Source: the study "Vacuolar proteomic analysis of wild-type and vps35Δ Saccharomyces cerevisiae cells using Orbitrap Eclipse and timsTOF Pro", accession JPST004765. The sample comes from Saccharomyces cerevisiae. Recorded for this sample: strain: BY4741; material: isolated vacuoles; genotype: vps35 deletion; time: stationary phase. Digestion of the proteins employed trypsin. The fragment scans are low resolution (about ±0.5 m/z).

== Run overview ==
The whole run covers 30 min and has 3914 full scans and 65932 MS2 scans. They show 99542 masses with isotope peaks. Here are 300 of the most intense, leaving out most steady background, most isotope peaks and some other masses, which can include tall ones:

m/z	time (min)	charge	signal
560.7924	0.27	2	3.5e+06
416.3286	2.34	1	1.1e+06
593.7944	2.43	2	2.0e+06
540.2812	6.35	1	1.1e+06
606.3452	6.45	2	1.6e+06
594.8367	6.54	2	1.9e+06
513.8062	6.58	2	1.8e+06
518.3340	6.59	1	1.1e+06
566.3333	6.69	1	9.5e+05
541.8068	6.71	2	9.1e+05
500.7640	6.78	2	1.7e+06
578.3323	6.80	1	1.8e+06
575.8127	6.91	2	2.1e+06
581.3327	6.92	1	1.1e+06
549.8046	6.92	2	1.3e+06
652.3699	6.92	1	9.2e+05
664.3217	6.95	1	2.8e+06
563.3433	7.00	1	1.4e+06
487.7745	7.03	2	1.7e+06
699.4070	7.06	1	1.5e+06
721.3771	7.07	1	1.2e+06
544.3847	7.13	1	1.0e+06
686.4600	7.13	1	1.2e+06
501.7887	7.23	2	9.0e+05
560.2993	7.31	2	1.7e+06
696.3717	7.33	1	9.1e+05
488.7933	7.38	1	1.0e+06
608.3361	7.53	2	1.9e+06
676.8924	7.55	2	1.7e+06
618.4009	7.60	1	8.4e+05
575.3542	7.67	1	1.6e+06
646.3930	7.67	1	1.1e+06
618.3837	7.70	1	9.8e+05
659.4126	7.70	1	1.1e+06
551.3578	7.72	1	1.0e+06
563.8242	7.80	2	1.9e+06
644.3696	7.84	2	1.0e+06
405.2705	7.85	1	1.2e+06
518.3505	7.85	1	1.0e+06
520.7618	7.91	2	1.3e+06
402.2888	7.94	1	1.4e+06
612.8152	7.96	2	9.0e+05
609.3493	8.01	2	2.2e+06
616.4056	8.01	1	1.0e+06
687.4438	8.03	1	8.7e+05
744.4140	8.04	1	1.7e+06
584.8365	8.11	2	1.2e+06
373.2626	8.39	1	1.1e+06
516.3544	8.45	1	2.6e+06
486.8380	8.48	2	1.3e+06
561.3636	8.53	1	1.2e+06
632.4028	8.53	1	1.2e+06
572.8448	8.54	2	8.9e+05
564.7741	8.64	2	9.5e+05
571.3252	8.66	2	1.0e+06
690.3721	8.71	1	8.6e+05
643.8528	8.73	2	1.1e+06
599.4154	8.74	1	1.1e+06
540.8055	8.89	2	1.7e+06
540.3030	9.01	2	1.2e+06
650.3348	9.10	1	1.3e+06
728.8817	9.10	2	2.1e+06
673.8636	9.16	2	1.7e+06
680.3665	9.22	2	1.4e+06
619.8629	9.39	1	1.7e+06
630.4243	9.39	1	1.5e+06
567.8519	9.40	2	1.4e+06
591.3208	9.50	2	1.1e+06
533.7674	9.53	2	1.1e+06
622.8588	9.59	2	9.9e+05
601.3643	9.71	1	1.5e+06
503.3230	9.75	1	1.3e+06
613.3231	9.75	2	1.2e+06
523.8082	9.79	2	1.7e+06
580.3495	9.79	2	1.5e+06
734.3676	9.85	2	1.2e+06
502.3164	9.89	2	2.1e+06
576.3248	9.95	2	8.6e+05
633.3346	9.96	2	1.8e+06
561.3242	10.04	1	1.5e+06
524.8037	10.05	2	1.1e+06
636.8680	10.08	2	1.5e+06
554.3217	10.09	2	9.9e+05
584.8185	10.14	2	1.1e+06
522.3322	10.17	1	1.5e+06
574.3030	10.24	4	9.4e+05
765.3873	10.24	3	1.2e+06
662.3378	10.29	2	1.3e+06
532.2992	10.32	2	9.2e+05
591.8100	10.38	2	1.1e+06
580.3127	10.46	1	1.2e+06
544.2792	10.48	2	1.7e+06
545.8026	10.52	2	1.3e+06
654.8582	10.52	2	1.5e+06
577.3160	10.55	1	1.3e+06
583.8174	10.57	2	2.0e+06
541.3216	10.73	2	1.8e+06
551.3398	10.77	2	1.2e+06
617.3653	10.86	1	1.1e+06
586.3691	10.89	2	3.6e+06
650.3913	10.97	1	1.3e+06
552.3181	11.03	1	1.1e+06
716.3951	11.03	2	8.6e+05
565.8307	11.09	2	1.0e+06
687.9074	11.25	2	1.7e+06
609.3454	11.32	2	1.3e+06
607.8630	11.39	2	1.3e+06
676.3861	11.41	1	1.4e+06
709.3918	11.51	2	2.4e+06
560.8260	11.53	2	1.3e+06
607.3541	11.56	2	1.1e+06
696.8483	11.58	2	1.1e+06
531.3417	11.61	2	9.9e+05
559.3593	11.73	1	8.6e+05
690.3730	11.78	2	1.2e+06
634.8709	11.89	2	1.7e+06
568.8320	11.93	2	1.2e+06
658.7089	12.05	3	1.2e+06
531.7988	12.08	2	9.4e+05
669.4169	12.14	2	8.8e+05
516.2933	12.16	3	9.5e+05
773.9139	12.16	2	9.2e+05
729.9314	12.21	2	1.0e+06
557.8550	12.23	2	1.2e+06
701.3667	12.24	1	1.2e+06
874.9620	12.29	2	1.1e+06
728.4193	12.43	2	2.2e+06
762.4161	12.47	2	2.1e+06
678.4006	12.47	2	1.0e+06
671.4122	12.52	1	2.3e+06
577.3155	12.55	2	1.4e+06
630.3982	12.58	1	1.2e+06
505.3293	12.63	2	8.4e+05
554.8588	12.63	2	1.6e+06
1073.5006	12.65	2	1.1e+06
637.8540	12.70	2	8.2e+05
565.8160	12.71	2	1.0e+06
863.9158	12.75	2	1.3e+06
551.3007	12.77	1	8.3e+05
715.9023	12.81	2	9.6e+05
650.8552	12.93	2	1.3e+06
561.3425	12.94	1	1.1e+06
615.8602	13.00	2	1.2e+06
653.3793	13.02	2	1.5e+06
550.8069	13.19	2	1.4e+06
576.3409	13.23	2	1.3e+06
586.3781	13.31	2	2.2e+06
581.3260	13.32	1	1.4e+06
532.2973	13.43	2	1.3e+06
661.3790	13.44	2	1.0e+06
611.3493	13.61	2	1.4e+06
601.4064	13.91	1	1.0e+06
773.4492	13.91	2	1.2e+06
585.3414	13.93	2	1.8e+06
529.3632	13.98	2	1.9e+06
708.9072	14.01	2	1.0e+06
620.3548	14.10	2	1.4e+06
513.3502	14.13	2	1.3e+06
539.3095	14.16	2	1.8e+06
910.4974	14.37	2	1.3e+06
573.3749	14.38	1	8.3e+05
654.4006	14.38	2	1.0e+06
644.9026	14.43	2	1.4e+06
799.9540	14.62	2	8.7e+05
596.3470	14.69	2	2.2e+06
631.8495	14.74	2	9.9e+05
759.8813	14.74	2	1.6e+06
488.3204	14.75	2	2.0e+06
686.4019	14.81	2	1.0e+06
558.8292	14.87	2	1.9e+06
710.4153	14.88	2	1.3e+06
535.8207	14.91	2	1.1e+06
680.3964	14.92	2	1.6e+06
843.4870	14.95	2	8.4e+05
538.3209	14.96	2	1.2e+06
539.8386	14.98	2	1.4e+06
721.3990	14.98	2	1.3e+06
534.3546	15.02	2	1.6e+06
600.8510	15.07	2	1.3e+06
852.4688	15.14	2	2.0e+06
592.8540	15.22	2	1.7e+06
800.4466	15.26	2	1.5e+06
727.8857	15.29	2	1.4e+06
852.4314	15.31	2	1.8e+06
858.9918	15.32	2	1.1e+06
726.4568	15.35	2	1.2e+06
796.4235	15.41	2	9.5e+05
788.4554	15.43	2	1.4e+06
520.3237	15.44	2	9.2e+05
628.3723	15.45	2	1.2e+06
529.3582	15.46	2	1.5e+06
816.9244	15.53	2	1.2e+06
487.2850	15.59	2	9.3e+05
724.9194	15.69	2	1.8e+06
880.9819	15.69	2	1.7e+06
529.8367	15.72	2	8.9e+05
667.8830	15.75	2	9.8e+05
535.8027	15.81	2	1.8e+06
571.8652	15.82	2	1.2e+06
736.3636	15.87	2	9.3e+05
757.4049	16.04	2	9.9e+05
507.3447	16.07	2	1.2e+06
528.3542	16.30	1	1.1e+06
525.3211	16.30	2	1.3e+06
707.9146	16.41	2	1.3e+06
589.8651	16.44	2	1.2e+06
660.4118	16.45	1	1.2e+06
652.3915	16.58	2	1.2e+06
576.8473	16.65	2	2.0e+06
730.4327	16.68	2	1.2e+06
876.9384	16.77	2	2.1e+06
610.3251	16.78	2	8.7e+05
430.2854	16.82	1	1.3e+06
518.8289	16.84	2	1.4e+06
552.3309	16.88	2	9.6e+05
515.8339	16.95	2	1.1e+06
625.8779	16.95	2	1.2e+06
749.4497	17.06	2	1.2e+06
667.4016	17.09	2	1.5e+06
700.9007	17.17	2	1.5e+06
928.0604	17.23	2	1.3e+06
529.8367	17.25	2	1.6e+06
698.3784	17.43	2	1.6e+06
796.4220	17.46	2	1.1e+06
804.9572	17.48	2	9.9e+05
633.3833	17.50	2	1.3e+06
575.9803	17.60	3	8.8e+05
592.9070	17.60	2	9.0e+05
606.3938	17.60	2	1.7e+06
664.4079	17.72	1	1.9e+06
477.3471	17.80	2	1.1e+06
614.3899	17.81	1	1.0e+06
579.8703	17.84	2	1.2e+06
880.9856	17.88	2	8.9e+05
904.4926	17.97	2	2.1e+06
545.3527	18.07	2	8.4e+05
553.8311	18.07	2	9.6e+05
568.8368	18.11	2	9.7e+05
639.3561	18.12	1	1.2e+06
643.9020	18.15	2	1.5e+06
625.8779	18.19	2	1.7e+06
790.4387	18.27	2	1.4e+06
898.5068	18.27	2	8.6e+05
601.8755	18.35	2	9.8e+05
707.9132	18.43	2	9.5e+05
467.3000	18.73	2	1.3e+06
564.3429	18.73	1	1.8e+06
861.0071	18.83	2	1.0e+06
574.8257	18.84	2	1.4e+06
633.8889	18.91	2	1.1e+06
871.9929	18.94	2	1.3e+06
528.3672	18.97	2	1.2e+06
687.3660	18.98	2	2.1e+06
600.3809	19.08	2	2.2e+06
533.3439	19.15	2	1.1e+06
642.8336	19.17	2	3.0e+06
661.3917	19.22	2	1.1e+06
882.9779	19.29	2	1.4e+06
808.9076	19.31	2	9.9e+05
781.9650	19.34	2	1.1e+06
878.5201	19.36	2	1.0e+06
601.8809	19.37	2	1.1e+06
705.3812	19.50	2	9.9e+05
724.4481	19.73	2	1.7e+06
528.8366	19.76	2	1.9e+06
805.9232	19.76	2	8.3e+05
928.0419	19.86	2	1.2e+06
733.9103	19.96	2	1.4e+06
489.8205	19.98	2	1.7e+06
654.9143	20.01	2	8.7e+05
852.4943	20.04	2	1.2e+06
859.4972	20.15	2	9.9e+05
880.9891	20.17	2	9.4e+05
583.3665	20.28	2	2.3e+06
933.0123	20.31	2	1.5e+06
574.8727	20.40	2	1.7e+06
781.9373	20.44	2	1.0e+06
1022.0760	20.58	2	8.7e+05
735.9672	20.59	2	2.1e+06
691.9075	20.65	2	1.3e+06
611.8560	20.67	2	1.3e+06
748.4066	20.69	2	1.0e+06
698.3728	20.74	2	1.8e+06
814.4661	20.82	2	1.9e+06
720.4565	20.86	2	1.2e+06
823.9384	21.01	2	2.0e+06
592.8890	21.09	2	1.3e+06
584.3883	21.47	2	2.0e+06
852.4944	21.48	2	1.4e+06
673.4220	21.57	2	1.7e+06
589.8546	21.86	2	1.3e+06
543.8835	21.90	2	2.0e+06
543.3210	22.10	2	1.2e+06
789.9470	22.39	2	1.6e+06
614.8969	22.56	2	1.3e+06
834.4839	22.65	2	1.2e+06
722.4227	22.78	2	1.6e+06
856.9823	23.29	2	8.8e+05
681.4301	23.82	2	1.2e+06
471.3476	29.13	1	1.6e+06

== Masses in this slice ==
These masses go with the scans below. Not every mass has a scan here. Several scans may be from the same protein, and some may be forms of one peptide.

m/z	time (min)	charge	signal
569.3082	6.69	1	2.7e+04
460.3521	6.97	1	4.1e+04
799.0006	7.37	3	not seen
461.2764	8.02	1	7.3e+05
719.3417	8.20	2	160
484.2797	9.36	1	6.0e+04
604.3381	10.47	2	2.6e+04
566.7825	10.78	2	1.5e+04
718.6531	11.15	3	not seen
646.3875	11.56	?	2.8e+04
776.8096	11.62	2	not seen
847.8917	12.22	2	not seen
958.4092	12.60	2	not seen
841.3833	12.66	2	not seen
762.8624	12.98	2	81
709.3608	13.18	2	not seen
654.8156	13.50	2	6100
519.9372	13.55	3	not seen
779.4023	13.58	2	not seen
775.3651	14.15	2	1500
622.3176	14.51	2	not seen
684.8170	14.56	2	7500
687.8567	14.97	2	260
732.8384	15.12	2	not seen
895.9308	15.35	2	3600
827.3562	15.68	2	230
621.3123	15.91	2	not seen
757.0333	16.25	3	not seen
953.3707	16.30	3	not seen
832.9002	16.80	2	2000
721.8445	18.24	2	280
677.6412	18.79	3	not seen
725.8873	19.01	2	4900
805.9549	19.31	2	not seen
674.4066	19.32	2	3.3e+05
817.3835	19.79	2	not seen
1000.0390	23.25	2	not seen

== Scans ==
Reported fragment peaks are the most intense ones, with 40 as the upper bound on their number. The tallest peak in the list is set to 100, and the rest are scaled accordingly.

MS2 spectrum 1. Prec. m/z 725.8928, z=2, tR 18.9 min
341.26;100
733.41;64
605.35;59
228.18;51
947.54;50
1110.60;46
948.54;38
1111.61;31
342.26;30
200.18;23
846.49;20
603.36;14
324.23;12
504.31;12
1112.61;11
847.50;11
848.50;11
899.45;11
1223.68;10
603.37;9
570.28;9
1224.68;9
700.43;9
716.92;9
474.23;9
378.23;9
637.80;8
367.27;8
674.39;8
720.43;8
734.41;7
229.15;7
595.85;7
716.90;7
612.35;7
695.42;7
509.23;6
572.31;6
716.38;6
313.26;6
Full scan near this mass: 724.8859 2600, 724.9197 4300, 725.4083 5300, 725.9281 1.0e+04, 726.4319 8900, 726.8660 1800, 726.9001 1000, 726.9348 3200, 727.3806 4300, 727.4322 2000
Fragment ions: 733.41 y6, 367.27 y6 2+, 947.54 y8, 474.23 y8 2+, 1110.60 y9, 1223.68 y10, 612.35 y10 2+, 228.18 b2, 341.26 b3, 716.38 y6-NH3, 603.36 y10-H2O 2+, 324.23 b3-NH3, 700.43 b6-H2O, 200.18 a2, 313.26 a3, 504.31 y4 or b4, 605.35 y5 or b5, 846.49 y7 or b7, 716.92 prec-H2O 2+, 734.41 y6 13C, 948.54 y8 13C, 1111.61 y9 13C, 1224.68 y10 13C
Proposed sequence: NLIYTLQTDELK
Chance of being right: 99%
Runners-up: none in contention
Source protein: Inorganic phosphate transporter PHO87 (PHO87, P25360)

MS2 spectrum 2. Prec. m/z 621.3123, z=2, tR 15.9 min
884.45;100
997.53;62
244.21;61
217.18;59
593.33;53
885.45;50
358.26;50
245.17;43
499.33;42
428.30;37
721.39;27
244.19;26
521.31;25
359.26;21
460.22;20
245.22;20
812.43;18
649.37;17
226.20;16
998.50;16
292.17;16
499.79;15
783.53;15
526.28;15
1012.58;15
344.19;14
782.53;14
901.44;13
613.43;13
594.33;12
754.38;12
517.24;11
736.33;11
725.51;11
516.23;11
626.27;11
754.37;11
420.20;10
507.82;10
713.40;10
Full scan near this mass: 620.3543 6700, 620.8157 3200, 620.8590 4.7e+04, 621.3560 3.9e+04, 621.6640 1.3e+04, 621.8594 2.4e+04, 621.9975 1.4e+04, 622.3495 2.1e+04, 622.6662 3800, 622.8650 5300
Fragment ions: 244.21 y2, 359.26 y3, 593.33 y5, 721.39 y6, 884.45 y7, 997.53 y8, 499.33 y8 2+, 358.26 b3, 521.31 b4, 649.37 b5, 812.43 b6, 998.50 b8, 226.20 y2-H2O, 217.18 a2, 594.33 y5 13C, 885.45 y7 13C
Proposed sequence: PFIYQYADPK
Chance of being right: 99%
Runners-up: none in contention
Source protein: Ceramide-binding protein SVF1 (SVF1, Q05515)

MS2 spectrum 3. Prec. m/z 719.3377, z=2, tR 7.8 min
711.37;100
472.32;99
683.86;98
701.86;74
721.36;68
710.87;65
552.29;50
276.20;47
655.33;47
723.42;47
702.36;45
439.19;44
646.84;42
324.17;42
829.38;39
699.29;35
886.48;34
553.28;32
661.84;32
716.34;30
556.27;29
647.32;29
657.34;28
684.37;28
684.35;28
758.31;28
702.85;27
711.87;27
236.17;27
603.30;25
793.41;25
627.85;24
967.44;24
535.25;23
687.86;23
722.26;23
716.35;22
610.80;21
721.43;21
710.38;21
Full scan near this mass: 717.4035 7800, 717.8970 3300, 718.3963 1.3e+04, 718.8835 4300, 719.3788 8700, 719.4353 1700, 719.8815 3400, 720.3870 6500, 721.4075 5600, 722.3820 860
Fragment ions: 276.20 y2, 472.32 y4, 723.42 y6, 886.48 y7, 683.86 y11 2+, 324.17 b3, 439.19 b4, 552.29 b5, 829.38 b7, 535.25 b5-NH3, 710.38 prec-H2O 2+
Proposed sequence: AHDDLYNHPVEK
Chance of being right: 99%
Runners-up: none in contention
Source protein: Growth regulation protein (WHI2, P12611)

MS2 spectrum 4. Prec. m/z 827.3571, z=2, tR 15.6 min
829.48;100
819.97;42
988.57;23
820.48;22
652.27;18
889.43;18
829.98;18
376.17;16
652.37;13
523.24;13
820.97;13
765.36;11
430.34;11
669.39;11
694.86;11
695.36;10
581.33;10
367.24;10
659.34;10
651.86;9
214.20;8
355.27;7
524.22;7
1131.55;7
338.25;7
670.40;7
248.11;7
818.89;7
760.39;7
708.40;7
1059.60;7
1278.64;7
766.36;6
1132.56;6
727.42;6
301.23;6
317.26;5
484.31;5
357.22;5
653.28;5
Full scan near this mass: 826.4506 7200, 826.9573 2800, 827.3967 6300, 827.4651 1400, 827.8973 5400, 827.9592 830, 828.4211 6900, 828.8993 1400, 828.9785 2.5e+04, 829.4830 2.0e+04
Fragment ions: 367.24 y3, 659.34 y5, 760.39 y6, 889.43 y7, 1131.55 y9, 1278.64 y10, 248.11 b2, 376.17 b3, 523.24 b4, 652.27 b5, 765.36 b6, 694.86 y11-H2O 2+, 766.36 b6 13C, 1132.56 y9 13C
Proposed sequence: SC[Carbamidomethyl]QFEIETEYYGK
Chance of being right: 99%
Runners-up: none in contention
Source protein: Styryl dye vacuolar localization protein 3 (SVL3, Q03088)

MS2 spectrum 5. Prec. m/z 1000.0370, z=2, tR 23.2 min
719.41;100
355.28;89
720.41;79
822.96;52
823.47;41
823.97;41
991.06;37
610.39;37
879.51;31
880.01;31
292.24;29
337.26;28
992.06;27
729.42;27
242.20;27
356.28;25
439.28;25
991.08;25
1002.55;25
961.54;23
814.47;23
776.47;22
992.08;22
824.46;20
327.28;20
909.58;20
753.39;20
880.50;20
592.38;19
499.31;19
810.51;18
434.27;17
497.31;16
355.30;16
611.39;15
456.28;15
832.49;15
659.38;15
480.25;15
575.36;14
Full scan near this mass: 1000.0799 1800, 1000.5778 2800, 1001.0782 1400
Fragment ions: 719.41 y6, 832.49 y7, 961.54 y8, 822.96 y15 2+, 879.51 y16 2+, 242.20 b2, 355.28 b3, 610.39 b6, 810.51 b8, 909.58 b9, 814.47 y7-H2O, 337.26 b3-H2O, 592.38 b6-H2O, 327.28 a3, 434.27 y3 or b4-H2O, 991.06 prec-H2O 2+, 611.39 b6 13C
Proposed sequence: QLLPSASLVEELPSTTWK
Chance of being right: 99%
Runners-up: none in contention
Source protein: Sterol esterase TGL1 (TGL1, P34163)

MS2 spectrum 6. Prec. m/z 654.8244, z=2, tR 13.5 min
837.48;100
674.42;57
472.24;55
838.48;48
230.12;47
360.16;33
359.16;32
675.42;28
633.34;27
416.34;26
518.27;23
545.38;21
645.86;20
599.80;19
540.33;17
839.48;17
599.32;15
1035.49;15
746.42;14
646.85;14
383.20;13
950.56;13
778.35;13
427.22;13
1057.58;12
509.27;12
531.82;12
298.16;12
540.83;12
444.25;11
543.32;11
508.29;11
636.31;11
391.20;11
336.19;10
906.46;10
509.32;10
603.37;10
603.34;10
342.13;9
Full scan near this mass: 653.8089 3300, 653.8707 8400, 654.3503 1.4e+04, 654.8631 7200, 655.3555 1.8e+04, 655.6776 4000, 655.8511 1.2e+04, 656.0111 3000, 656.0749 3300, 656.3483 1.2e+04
Fragment ions: 416.34 y3, 545.38 y4, 674.42 y5, 837.48 y6, 950.56 y7, 540.33 y8 2+, 230.12 b2, 359.16 b3, 472.24 b4, 342.13 b3-NH3, 746.42 b6-H2O, 444.25 a4, 645.86 prec-H2O 2+, 675.42 y5 13C, 838.48 y6 13C
Proposed sequence: DNEIYEELKR
Chance of being right: 99%
Runners-up: none in contention
Source protein: Protein NSG2 (NSG2, P53898)

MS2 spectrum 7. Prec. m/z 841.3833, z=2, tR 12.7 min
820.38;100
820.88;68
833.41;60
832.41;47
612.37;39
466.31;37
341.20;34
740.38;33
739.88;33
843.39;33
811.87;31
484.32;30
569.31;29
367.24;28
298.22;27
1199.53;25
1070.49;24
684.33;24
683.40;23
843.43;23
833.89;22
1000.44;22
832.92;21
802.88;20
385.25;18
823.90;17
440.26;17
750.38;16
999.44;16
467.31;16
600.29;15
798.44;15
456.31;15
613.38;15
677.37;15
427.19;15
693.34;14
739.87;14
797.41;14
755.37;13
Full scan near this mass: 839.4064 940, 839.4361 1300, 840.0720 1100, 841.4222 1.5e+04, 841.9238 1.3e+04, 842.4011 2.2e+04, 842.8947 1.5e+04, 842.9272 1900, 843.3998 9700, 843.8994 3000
Fragment ions: 341.20 y3, 440.26 y4, 569.31 y5, 684.33 y6, 755.37 y7, 999.44 y9, 1070.49 y10, 298.22 b3, 385.25 b4, 484.32 b5, 612.37 b6, 683.40 b7, 798.44 b8, 739.88 b14 2+, 367.24 b4-H2O, 466.31 b5-H2O, 456.31 a5, 832.41 prec-H2O 2+, 467.31 b5-H2O 13C, 613.38 b6 13C
Proposed sequence: SPLSVQADEADEVHNA
Chance of being right: 99%
Runners-up: none in contention
Source protein: Sterol esterase TGL1 (TGL1, P34163)

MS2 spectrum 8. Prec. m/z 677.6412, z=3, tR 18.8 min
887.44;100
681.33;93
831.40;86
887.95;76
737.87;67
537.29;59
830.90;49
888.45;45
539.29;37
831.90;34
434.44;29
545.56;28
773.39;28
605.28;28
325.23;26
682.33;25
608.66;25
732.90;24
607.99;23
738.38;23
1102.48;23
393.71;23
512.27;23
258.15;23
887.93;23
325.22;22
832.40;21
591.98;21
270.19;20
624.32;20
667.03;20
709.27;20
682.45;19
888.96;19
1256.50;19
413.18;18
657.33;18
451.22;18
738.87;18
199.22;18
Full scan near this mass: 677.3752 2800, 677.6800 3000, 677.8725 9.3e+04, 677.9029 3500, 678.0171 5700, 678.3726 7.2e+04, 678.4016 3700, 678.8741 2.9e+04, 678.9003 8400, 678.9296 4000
Fragment ions: 537.29 y4, 681.33 y10 2+, 737.87 y11 2+, 773.39 y12 2+, 830.90 y13 2+, 887.44 y14 2+, 591.98 y14 3+, 258.15 b2, 657.33 y5-NH3, 539.29 b5-H2O
Proposed sequence: EQIDALDEWQEHFENK
Chance of being right: 90%
Runners-up: none in contention
Source protein: Damage response protein 1 (DAP1, Q12091)

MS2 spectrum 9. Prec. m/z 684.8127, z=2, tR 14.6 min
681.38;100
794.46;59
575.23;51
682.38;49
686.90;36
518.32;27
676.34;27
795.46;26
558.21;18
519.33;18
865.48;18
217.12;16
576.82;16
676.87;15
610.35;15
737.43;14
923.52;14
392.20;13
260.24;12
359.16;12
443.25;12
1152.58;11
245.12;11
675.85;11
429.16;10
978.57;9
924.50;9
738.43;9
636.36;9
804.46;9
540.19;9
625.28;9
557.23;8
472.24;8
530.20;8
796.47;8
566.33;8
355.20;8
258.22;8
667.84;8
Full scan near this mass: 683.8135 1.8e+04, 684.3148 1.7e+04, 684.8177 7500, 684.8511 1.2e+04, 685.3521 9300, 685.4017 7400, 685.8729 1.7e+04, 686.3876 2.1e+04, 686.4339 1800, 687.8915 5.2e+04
Fragment ions: 260.24 y2, 518.32 y4, 681.38 y5, 794.46 y6, 923.52 y7, 1152.58 y9, 576.82 y9 2+, 217.12 b2, 575.23 b5, 429.16 b4-NH3, 557.23 b5-H2O, 558.21 b5-NH3, 675.85 prec-H2O 2+, 682.38 y5 13C, 795.46 y6 13C, 924.50 y7 13C
Proposed sequence: SEDNEIYEELK
Chance of being right: 99%
Runners-up: none in contention
Source protein: Protein NSG2 (NSG2, P53898)

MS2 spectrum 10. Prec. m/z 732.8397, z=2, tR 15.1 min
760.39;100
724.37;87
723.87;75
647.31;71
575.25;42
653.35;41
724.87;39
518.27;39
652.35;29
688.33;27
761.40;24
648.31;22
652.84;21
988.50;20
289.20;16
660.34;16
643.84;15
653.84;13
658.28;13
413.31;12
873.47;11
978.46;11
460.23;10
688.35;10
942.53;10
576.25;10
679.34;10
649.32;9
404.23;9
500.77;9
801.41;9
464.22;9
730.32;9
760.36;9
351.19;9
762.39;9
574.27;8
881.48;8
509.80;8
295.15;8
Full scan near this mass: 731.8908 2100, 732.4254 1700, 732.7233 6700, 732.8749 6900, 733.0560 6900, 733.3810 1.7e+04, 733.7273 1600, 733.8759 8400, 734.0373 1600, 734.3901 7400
Fragment ions: 289.20 y2, 404.23 y3, 518.27 y4, 647.31 y5, 760.39 y6, 873.47 y7, 988.50 y8, 460.23 b4-NH3, 574.27 b5-H2O, 575.25 b5-NH3, 688.33 b6-NH3, 801.41 b7-NH3, 723.87 prec-H2O 2+, 576.25 b5-NH3 13C, 648.31 y5 13C, 761.40 y6 13C
Proposed sequence: QNSFDIIENDNR
Chance of being right: 99%
Runners-up: none in contention
Source protein: Uncharacterized protein ANR2 (ANR2, P36090)

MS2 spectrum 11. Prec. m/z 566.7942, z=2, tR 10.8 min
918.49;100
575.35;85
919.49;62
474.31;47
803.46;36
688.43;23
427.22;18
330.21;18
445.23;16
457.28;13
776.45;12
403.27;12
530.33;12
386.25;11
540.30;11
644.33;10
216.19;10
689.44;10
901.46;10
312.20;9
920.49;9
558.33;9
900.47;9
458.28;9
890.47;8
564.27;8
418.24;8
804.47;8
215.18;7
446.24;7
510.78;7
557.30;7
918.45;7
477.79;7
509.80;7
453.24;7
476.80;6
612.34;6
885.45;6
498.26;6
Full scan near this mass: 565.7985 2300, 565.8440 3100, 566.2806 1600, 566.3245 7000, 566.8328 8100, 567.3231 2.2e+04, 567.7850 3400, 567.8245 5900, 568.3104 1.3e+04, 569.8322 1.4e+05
Fragment ions: 403.27 y3, 474.31 y4, 575.35 y5, 688.43 y6, 803.46 y7, 918.49 y8, 215.18 b2, 330.21 b3, 445.23 b4, 386.25 y3-NH3, 457.28 y4-NH3, 557.30 y5-H2O, 900.47 y8-H2O, 901.46 y8-NH3, 312.20 b3-H2O, 427.22 b4-H2O, 540.30 b5-H2O, 530.33 a5, 689.44 y6 13C, 804.47 y7 13C, 919.49 y8 13C
Proposed sequence: TLDDLTAQQK
Chance of being right: 99%
Runners-up: none in contention
Source protein: Kinetochore protein NUF2 (NUF2, P33895)

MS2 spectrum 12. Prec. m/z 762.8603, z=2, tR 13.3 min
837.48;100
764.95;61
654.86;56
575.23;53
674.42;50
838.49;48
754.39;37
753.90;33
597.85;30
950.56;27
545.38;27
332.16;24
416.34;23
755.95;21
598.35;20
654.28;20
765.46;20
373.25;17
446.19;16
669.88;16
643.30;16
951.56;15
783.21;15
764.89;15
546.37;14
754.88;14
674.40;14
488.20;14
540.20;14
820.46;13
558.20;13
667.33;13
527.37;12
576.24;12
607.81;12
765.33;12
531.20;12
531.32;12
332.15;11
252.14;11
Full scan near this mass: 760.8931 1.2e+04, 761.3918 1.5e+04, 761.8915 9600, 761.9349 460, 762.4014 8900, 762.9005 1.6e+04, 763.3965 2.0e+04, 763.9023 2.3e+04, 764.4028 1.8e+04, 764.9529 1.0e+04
Compared with scan 9, the neutral mass is about 156.10 Da heavier. The peaks in common include scan 9's b5. Shifted by that mass, divided by the ion's charge: scan 9's y2 to 416.34 (y3 here), y4 to 674.42 (y5 here), y5 to 837.48 (y6 here), y6 to 950.56 (y7 here), y9 2+ to 654.86 (y10 2+ here).
Fragment ions: 416.34 y3, 545.38 y4, 674.42 y5, 837.48 y6, 950.56 y7, 654.86 y10 2+, 332.16 b3, 446.19 b4, 575.23 b5, 527.37 y4-H2O, 820.46 y6-NH3, 558.20 b5-NH3, 753.90 prec-H2O 2+, 576.24 b5 13C, 838.49 y6 13C, 951.56 y7 13C
Proposed sequence: SEDNEIYEELKR
Chance of being right: 99%
Runners-up: none in contention
Source protein: Protein NSG2 (NSG2, P53898)

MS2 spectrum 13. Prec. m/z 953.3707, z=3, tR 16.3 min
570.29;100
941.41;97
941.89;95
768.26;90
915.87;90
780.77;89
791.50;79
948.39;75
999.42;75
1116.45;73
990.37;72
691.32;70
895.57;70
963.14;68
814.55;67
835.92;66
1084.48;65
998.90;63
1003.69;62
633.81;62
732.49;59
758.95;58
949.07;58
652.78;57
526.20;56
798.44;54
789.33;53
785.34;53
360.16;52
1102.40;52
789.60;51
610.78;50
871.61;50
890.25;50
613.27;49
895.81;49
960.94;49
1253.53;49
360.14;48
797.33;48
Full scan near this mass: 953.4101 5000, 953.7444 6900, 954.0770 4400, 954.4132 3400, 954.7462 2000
Fragment ions: 570.29 y5, 797.33 y13 2+, 613.27 b6, 941.41 b16 2+, 998.90 b17 2+
Proposed sequence: AMGDHTYLNFDDEENEDYEDVHAE
Chance of being right: 80%
Runners-up: another sequence or form (confidence 20%)
Source protein: Phospholipid-transporting ATPase accessory subunit CDC50 (CDC50, P25656), if the peptide is right

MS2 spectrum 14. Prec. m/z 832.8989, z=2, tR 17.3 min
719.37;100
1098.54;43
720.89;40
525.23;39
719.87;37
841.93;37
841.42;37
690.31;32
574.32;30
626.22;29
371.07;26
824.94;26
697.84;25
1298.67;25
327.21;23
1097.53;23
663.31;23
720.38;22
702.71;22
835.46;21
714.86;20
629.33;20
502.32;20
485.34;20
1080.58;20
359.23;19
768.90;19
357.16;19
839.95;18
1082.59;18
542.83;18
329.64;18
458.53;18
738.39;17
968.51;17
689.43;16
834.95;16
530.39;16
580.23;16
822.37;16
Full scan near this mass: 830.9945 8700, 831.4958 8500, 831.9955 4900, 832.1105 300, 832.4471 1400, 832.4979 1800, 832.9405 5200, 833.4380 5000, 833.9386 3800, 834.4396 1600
Fragment ions: none made
Proposed sequence: unassigned

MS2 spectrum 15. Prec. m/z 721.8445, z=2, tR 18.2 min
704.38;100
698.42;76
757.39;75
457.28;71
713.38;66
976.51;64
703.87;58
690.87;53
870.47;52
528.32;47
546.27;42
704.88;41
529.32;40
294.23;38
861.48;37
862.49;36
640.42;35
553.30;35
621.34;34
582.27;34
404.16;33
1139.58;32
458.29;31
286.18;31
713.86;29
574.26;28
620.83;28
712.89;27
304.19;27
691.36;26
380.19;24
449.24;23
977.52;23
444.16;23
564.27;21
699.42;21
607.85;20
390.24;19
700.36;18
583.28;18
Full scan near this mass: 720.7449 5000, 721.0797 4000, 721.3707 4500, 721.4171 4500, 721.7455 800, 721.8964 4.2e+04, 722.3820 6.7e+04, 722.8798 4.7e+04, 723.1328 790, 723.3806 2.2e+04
Fragment ions: 294.23 y2, 457.28 y3, 528.32 y4, 698.42 y6, 861.48 y7, 976.51 y8, 1139.58 y9, 620.83 y10 2+, 304.19 b3, 582.27 b5, 286.18 b3-H2O, 449.24 b4-H2O, 564.27 b5-H2O, 712.89 prec-H2O 2+, 583.28 b5 13C, 699.42 y6 13C, 977.52 y8 13C
Proposed sequence: TTTYDYGIAYFK
Chance of being right: 99%
Runners-up: none in contention
Source protein: Uncharacterized protein ANR2 (ANR2, P36090)

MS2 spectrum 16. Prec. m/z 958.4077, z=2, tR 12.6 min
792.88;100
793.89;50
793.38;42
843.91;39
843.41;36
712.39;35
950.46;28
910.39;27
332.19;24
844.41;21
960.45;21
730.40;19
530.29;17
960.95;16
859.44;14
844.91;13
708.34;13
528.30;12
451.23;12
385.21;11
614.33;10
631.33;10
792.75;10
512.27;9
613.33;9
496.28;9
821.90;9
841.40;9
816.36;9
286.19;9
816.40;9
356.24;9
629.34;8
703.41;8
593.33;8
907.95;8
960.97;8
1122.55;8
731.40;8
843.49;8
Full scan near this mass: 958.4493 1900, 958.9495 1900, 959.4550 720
Fragment ions: 451.23 y3, 708.34 y5, 910.39 y7, 792.88 y13 2+, 843.41 y14 2+, 907.95 y15 2+, 332.19 b3, 530.29 b5, 631.33 b6, 730.40 b7, 859.44 b8, 286.19 y2-H2O, 512.27 b5-H2O, 613.33 b6-H2O, 614.33 b6-NH3, 712.39 b7-H2O, 841.40 b8-H2O, 731.40 b7 13C
Proposed sequence: TETPTTVEFDSEQM[Oxidation]ER
Chance of being right: 90%
Runners-up: none in contention
Source protein: Sugar utilization regulatory protein IMP2 (IMP2', P32351)

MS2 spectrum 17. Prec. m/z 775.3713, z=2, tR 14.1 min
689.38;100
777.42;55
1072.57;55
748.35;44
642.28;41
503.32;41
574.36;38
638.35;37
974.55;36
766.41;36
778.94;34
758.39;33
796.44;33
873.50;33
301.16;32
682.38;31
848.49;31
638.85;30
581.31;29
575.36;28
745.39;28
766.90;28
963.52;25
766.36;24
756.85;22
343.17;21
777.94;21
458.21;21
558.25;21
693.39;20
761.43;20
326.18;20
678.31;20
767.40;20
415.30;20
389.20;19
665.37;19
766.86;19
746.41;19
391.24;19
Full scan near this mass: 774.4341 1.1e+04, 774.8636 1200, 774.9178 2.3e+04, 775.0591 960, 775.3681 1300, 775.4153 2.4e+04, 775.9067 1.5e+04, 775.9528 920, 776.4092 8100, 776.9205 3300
Fragment ions: 503.32 y4, 574.36 y5, 689.38 y6, 873.50 y8, 974.55 y9, 682.38 y13 2+, 301.16 b3, 748.35 b8, 458.21 b5-NH3, 558.25 b6-H2O, 766.41 prec-H2O 2+
Proposed sequence: DANSSTTALDALNKE
Chance of being right: 99%
Runners-up: none in contention
Source protein: Sterol esterase TGL1 (TGL1, P34163)

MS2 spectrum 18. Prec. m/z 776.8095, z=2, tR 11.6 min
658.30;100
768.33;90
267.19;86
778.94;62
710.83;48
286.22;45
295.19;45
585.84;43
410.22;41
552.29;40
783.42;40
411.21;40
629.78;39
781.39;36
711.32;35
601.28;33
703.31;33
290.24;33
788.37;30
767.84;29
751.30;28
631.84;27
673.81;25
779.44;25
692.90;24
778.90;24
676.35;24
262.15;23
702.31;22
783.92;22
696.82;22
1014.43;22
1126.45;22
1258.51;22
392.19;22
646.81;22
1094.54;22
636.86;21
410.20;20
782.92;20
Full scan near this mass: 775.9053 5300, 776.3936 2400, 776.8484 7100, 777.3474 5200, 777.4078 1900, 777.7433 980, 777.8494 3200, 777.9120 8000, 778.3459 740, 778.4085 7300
Fragment ions: 262.15 y2, 601.28 y5, 658.30 y6, 1014.43 y9, 1258.51 y11, 629.78 y11 2+, 703.31 y12 2+, 295.19 b2, 410.22 b3, 710.83 b12 2+, 1126.45 y10-NH3, 392.19 b3-H2O, 267.19 a2, 767.84 prec-H2O 2+
Proposed sequence: FFDENNQGHMAEN
Chance of being right: 99%
Runners-up: none in contention
Source protein: Uncharacterized protein ANR2 (ANR2, P36090)

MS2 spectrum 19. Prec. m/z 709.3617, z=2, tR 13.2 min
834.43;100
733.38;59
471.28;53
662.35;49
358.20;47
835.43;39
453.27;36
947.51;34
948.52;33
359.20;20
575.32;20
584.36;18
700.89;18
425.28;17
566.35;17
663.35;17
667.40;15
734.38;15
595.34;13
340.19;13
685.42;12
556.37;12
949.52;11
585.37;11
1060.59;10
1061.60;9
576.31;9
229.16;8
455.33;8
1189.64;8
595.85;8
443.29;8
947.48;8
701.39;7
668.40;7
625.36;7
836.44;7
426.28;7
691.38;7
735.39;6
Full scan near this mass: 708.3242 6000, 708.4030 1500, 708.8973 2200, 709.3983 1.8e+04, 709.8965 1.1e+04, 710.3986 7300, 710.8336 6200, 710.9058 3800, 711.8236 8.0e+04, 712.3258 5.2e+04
Fragment ions: 575.32 y5, 662.35 y6, 733.38 y7, 834.43 y8, 947.51 y9, 1060.59 y10, 1189.64 y11, 595.34 y11 2+, 229.16 b2, 358.20 b3, 471.28 b4, 584.36 b5, 685.42 b6, 340.19 b3-H2O, 453.27 b4-H2O, 566.35 b5-H2O, 667.40 b6-H2O, 443.29 a4, 556.37 a5, 576.31 y5 13C, 663.35 y6 13C, 734.38 y7 13C, 835.43 y8 13C
Proposed sequence: EVEILTASGEQNK
Chance of being right: 99%
Runners-up: none in contention
Source protein: Uncharacterized protein ANR2 (ANR2, P36090)

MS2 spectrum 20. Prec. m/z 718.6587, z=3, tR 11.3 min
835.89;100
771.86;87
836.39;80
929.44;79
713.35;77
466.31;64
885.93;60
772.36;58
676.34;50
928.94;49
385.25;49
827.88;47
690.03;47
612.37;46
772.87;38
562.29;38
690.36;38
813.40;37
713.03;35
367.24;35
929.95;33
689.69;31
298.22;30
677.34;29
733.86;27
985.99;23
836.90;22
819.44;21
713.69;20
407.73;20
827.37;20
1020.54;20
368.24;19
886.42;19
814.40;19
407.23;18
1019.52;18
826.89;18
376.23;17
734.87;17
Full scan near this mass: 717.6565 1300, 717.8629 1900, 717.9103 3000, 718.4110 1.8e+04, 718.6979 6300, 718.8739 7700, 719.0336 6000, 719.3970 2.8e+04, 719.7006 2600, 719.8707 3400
Against scan 7, the neutral mass is about 472.20 Da heavier. Recurring here: scan 7's b3, b4 and b6. Shifted by that mass: that scan's y3 to 813.40 (y7 here).
Fragment ions: 376.23 y3, 562.29 y5, 676.34 y6, 813.40 y7, 407.23 y7 2+, 771.86 y14 2+, 835.89 y15 2+, 928.94 y17 2+, 690.03 y19 3+, 298.22 b3, 385.25 b4, 612.37 b6, 826.89 y15-H2O 2+, 367.24 b4-H2O, 466.31 b5-H2O, 713.03 prec-H2O 3+, 814.40 y7 13C
Proposed sequence: SPLSVQADEADEVHNADNSR
Chance of being right: 90%
Runners-up: none in contention
Source protein: Sterol esterase TGL1 (TGL1, P34163)

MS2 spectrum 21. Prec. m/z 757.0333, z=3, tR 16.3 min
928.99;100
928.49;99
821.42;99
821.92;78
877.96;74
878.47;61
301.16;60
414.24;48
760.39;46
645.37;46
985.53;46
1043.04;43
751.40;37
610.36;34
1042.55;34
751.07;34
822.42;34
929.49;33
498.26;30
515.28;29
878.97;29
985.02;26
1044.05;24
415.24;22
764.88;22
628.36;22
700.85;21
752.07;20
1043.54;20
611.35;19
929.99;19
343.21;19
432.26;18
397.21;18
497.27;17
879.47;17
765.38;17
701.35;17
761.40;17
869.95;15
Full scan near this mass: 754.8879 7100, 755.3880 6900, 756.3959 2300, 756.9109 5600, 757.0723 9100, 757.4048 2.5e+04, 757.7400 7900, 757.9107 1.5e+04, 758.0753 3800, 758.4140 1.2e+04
Fragment ions: 432.26 y3, 645.37 y5, 760.39 y6, 700.85 y11 2+, 764.88 y12 2+, 821.42 y13 2+, 877.96 y14 2+, 928.49 y15 2+, 985.02 y16 2+, 1042.55 y17 2+, 301.16 b3, 414.24 b4, 515.28 b5, 628.36 b6, 869.95 b15 2+, 397.21 b4-NH3, 497.27 b5-H2O, 498.26 b5-NH3, 751.40 prec-H2O 3+, 761.40 y6 13C
Proposed sequence: ANDLTIIQHETC[Carbamidomethyl]LDNVEQR
Chance of being right: 99%
Runners-up: none in contention
Source protein: ER membrane protein complex subunit 3 (EMC3, P36039)

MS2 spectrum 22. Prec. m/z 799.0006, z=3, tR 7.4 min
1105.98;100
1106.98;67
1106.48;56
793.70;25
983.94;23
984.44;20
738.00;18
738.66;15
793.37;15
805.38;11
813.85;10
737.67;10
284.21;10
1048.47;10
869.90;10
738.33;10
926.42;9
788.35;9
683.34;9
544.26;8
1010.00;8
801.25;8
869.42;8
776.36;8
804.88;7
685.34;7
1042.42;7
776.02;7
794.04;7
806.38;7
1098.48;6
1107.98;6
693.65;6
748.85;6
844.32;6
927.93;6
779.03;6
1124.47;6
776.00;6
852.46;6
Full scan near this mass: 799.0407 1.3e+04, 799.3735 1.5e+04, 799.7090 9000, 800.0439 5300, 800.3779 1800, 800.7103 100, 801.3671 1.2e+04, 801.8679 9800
Fragment ions: 284.21 y2, 683.34 y11 2+, 926.42 y15 2+, 983.94 y16 2+, 1048.47 y17 2+, 1105.98 y18 2+, 738.00 y18 3+, 544.26 b5, 813.85 b14 2+, 852.46 y7-H2O, 869.42 y14 2+ or b15-H2O 2+, 793.37 prec-H2O 3+
Proposed sequence: AIDEDNENEHQDDTEDQIHK
Chance of being right: 99%
Runners-up: none in contention
Source protein: Sterol esterase TGL1 (TGL1, P34163)

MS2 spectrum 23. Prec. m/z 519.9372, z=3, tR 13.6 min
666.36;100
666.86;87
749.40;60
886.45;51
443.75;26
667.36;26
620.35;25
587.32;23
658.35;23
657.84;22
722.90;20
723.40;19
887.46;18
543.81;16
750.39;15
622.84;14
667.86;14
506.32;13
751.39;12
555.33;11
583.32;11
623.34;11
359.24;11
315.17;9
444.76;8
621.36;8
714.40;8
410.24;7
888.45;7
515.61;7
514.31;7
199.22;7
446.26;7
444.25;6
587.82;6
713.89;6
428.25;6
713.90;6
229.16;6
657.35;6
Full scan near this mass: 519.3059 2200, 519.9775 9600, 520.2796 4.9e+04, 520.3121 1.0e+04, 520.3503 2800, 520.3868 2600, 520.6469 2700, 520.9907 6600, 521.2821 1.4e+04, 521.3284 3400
Fragment ions: 359.24 y3, 506.32 y4, 620.35 y5, 749.40 y6, 886.45 y7, 443.75 y7 2+, 543.81 y9 2+, 587.32 y10 2+, 622.84 y11 2+, 666.36 y12 2+, 722.90 y13 2+, 657.35 y12-H2O 2+, 713.89 y13-H2O 2+, 199.22 a2, 514.31 prec-H2O 3+, 621.36 y5 13C, 750.39 y6 13C, 887.46 y7 13C
Proposed sequence: ILSASSIHENFPSR
Chance of being right: 99%
Runners-up: none in contention
Source protein: Protein NSG2 (NSG2, P53898)

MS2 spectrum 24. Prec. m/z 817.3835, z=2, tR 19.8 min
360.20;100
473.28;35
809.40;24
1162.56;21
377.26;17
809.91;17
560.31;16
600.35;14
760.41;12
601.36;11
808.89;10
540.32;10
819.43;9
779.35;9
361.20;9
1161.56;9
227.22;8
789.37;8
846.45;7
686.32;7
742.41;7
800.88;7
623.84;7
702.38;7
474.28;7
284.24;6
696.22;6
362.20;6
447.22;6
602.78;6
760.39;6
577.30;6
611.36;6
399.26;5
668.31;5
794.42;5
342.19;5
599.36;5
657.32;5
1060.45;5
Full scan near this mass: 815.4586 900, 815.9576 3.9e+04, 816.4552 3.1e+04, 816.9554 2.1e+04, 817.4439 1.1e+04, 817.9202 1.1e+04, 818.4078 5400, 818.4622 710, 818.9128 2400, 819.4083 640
Fragment ions: 360.20 y3, 473.28 y4, 560.31 y5, 1161.56 b11, 342.19 y3-H2O, 361.20 y3 13C, 474.28 y4 13C
Proposed sequence: GNGYTMEYSASLKGR
Chance of being right: 90%
Runners-up: none in contention

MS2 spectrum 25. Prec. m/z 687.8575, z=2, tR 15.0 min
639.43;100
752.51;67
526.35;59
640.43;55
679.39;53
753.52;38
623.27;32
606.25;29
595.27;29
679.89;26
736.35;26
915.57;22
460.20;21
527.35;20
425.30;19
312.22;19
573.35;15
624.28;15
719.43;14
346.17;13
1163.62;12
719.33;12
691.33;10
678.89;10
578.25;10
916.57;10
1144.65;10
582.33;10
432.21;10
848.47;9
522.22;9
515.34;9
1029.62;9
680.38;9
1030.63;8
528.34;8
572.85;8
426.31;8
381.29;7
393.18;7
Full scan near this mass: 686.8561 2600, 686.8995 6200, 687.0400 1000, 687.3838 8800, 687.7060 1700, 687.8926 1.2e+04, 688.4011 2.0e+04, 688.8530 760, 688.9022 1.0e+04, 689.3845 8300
Fragment ions: 312.22 y2, 425.30 y3, 526.35 y4, 639.43 y5, 752.51 y6, 915.57 y7, 1029.62 y8, 515.34 y8 2+, 1144.65 y9, 572.85 y9 2+, 346.17 b3, 460.20 b4, 623.27 b5, 736.35 b6, 606.25 b5-NH3, 719.33 b6-NH3, 432.21 a4, 595.27 a5, 678.89 prec-H2O 2+, 426.31 y3 13C, 527.35 y4 13C, 624.28 b5 13C, 640.43 y5 13C, 753.52 y6 13C, 916.57 y7 13C
Proposed sequence: TEDNYILTLHR
Chance of being right: 90%
Runners-up: none in contention
Source protein: Sterol esterase TGL1 (TGL1, P34163)

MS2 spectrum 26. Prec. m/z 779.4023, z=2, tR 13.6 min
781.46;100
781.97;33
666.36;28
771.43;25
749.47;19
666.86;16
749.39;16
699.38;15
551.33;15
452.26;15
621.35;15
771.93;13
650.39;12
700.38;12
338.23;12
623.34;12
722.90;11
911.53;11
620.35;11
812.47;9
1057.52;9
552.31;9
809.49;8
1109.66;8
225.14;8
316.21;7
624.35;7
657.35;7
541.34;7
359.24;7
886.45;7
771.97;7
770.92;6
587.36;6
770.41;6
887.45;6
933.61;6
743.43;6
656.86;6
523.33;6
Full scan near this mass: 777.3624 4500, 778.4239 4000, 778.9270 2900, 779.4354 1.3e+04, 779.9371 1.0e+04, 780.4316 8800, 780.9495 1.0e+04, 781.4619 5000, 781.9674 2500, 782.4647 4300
Same neutral mass as scan 23, at another charge and at about the same time. Shared peaks include scan 23's y3, y5, y6, y7, y10 2+, y12 2+ and y13 2+.
Fragment ions: 359.24 y3, 620.35 y5, 749.47 y6, 886.45 y7, 587.36 y10 2+, 666.36 y12 2+, 722.90 y13 2+, 809.49 b8, 657.35 y12-H2O 2+, 541.34 b6-H2O, 781.46 a8, 770.41 prec-H2O 2+
Proposed sequence: ILSASSIHENFPSR
Chance of being right: 99%
Runners-up: none in contention
Source protein: Protein NSG2 (NSG2, P53898)

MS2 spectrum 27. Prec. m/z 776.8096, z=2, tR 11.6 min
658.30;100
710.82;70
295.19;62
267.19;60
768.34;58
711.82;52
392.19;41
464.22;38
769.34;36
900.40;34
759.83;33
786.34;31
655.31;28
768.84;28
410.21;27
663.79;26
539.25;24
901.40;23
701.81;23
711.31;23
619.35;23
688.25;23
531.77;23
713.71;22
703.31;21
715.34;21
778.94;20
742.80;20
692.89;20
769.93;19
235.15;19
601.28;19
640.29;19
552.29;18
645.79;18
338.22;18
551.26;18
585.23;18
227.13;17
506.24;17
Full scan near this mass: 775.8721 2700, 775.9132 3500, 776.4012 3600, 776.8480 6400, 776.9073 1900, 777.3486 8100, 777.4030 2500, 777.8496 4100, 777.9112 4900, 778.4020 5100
Same precursor as scan 18 and at about the same time. Shared peaks include scan 18's b2, b3, b12 2+, y5, y6 and y12 2+.
Fragment ions: 464.22 y4, 601.28 y5, 658.30 y6, 786.34 y7, 900.40 y8, 703.31 y12 2+, 295.19 b2, 410.21 b3, 539.25 b4, 710.82 b12 2+, 640.29 y6-H2O, 392.19 b3-H2O, 267.19 a2, 901.40 y8 13C
Proposed sequence: FFDENNQGHMAEN
Chance of being right: 99%
Runners-up: none in contention
Source protein: Uncharacterized protein ANR2 (ANR2, P36090)

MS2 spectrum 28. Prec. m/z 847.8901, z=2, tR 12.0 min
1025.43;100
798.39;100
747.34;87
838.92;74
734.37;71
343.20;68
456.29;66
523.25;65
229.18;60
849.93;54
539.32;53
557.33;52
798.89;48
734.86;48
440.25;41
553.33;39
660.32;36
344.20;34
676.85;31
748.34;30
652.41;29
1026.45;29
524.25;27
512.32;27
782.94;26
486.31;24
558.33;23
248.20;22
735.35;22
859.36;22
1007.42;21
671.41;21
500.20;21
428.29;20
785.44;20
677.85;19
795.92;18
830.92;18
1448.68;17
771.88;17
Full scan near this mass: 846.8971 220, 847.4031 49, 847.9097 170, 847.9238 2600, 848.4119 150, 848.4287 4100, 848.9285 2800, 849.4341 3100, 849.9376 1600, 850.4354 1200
Fragment ions: 248.20 y2, 523.25 y4, 660.32 y5, 747.34 y6, 1025.43 y8, 676.85 y11 2+, 734.37 y12 2+, 798.39 y13 2+, 343.20 b3, 456.29 b4, 557.33 b5, 785.44 b7, 1007.42 y8-H2O, 539.32 b5-H2O, 652.41 b6-H2O, 428.29 a4, 838.92 prec-H2O 2+, 524.25 y4 13C, 558.33 b5 13C, 748.34 y6 13C, 1026.45 y8 13C
Proposed sequence: VQDLTIDYSHC[Carbamidomethyl]DTK
Chance of being right: 99%
Runners-up: none in contention
Source protein: Phospholipid-transporting ATPase accessory subunit CDC50 (CDC50, P25656)

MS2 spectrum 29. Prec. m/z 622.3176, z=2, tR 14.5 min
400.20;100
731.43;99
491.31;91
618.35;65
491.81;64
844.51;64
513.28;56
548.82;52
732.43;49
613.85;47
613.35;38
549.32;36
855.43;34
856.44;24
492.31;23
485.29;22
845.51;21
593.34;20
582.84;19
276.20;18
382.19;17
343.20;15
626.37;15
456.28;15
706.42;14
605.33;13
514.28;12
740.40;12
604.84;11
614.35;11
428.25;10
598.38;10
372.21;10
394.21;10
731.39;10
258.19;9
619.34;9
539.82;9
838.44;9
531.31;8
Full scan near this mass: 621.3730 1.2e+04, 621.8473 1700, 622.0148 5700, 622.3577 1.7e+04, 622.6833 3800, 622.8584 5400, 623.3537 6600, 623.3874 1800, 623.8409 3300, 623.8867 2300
Fragment ions: 276.20 y2, 618.35 y5, 731.43 y6, 844.51 y7, 491.31 y8 2+, 548.82 y9 2+, 400.20 b3, 513.28 b4, 626.37 b5, 740.40 b6, 855.43 b7, 428.25 b7 2+, 258.19 y2-H2O, 382.19 b3-H2O, 838.44 b7-NH3, 485.29 a4, 598.38 a5, 372.21 a3 or y3-NH3, 613.35 prec-H2O 2+, 514.28 b4 13C, 619.34 y5 13C, 732.43 y6 13C, 845.51 y7 13C, 856.44 b7 13C
Proposed sequence: FDHLINDLEK
Chance of being right: 99%
Runners-up: none in contention
Source protein: Inorganic phosphate transporter PHO87 (PHO87, P25360)

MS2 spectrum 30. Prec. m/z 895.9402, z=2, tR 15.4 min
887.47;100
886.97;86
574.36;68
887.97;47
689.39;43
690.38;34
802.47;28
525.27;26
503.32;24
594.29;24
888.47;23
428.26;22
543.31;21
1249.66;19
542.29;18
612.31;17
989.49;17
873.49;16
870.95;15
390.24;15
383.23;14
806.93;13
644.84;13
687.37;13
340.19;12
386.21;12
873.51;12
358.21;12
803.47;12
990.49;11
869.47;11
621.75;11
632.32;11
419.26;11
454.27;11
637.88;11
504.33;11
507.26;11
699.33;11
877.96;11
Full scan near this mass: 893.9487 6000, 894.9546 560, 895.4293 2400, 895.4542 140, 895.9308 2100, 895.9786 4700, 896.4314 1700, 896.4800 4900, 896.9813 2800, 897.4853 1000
Relative to scan 17, the neutral mass is about 241.14 Da heavier. The peaks in common include that scan's y4, y5, y6 and y8. Moved by the same mass: that scan's b3 to 542.29 (b5 here), b8 to 989.49 (b10 here).
Fragment ions: 390.24 y3, 503.32 y4, 574.36 y5, 689.39 y6, 802.47 y7, 873.49 y8, 1249.66 y12, 428.26 b4, 542.29 b5, 989.49 b10, 340.19 b3-NH3, 525.27 b5-NH3, 612.31 b6-NH3, 699.33 b7-NH3, 886.97 prec-H2O 2+, 504.33 y4 13C, 803.47 y7 13C, 990.49 b10 13C
Proposed sequence: QLDANSSTTALDALNKE
Chance of being right: 99%
Runners-up: none in contention
Source protein: Sterol esterase TGL1 (TGL1, P34163)

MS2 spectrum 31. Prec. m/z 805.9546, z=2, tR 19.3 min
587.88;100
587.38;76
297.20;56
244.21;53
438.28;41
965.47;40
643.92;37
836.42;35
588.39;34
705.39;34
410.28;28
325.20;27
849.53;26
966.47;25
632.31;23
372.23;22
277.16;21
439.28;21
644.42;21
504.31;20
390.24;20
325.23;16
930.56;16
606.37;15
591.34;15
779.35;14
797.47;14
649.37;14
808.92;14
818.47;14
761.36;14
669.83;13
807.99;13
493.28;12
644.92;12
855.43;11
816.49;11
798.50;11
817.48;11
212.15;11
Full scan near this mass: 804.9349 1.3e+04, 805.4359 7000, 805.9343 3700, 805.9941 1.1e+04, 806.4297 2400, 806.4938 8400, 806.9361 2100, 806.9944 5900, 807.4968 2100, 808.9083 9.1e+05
Fragment ions: none made
Proposed sequence: none found

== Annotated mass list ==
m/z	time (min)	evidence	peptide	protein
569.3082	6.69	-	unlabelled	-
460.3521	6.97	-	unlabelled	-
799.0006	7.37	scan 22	AIDEDNENEHQDDTEDQIHK	TGL1
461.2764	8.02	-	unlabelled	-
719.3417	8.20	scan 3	AHDDLYNHPVEK	WHI2
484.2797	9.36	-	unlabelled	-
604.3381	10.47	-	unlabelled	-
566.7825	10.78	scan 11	TLDDLTAQQK	NUF2
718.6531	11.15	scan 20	SPLSVQADEADEVHNADNSR	TGL1
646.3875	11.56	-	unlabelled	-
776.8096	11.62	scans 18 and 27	FFDENNQGHMAEN	ANR2
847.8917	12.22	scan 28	VQDLTIDYSHC[Carbamidomethyl]DTK	CDC50
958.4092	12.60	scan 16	TETPTTVEFDSEQM[Oxidation]ER	IMP2'
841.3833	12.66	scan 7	SPLSVQADEADEVHNA	TGL1
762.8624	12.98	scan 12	SEDNEIYEELKR	NSG2
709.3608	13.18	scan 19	EVEILTASGEQNK	ANR2
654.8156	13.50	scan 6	DNEIYEELKR	NSG2
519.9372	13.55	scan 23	ILSASSIHENFPSR	NSG2
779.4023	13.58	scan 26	ILSASSIHENFPSR	NSG2
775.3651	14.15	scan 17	DANSSTTALDALNKE	TGL1
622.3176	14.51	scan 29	FDHLINDLEK	PHO87
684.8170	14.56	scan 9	SEDNEIYEELK	NSG2
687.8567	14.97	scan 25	TEDNYILTLHR	TGL1
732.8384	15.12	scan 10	QNSFDIIENDNR	ANR2
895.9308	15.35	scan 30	QLDANSSTTALDALNKE	TGL1
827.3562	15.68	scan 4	SC[Carbamidomethyl]QFEIETEYYGK	SVL3
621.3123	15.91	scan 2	PFIYQYADPK	SVF1
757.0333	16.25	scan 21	ANDLTIIQHETC[Carbamidomethyl]LDNVEQR	EMC3
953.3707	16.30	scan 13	AMGDHTYLNFDDEENEDYEDVHAE (uncertain)	CDC50, if the peptide is right
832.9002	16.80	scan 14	unlabelled	-
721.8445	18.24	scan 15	TTTYDYGIAYFK	ANR2
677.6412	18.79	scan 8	EQIDALDEWQEHFENK	DAP1
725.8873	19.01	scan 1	NLIYTLQTDELK	PHO87
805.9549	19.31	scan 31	unlabelled	-
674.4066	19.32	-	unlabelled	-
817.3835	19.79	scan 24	GNGYTMEYSASLKGR	-
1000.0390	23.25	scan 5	QLLPSASLVEELPSTTWK	TGL1

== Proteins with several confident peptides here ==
- Scans 1 and 29: 2 peptides of Inorganic phosphate transporter PHO87 (PHO87, P25360). These scans cover residues 27-38 and 185-194 of its 923 residues.
- Scans 5, 7, 17, 20, 22, 25 and 30: 7 peptides of Sterol esterase TGL1 (TGL1, P34163). These scans cover residues 84-94, 431-448, 466-485, 495-514 and 532-548 of its 548 residues.
- Scans 6, 9, 12, 23 and 26: 4 peptides of Protein NSG2 (NSG2, P53898). These scans cover residues 35-46 and 88-101 of its 299 residues.
- Scans 10, 15, 18, 19 and 27: 4 peptides of Uncharacterized protein ANR2 (ANR2, P36090). These scans cover residues 95-118, 185-197 and 338-350 of its 516 residues.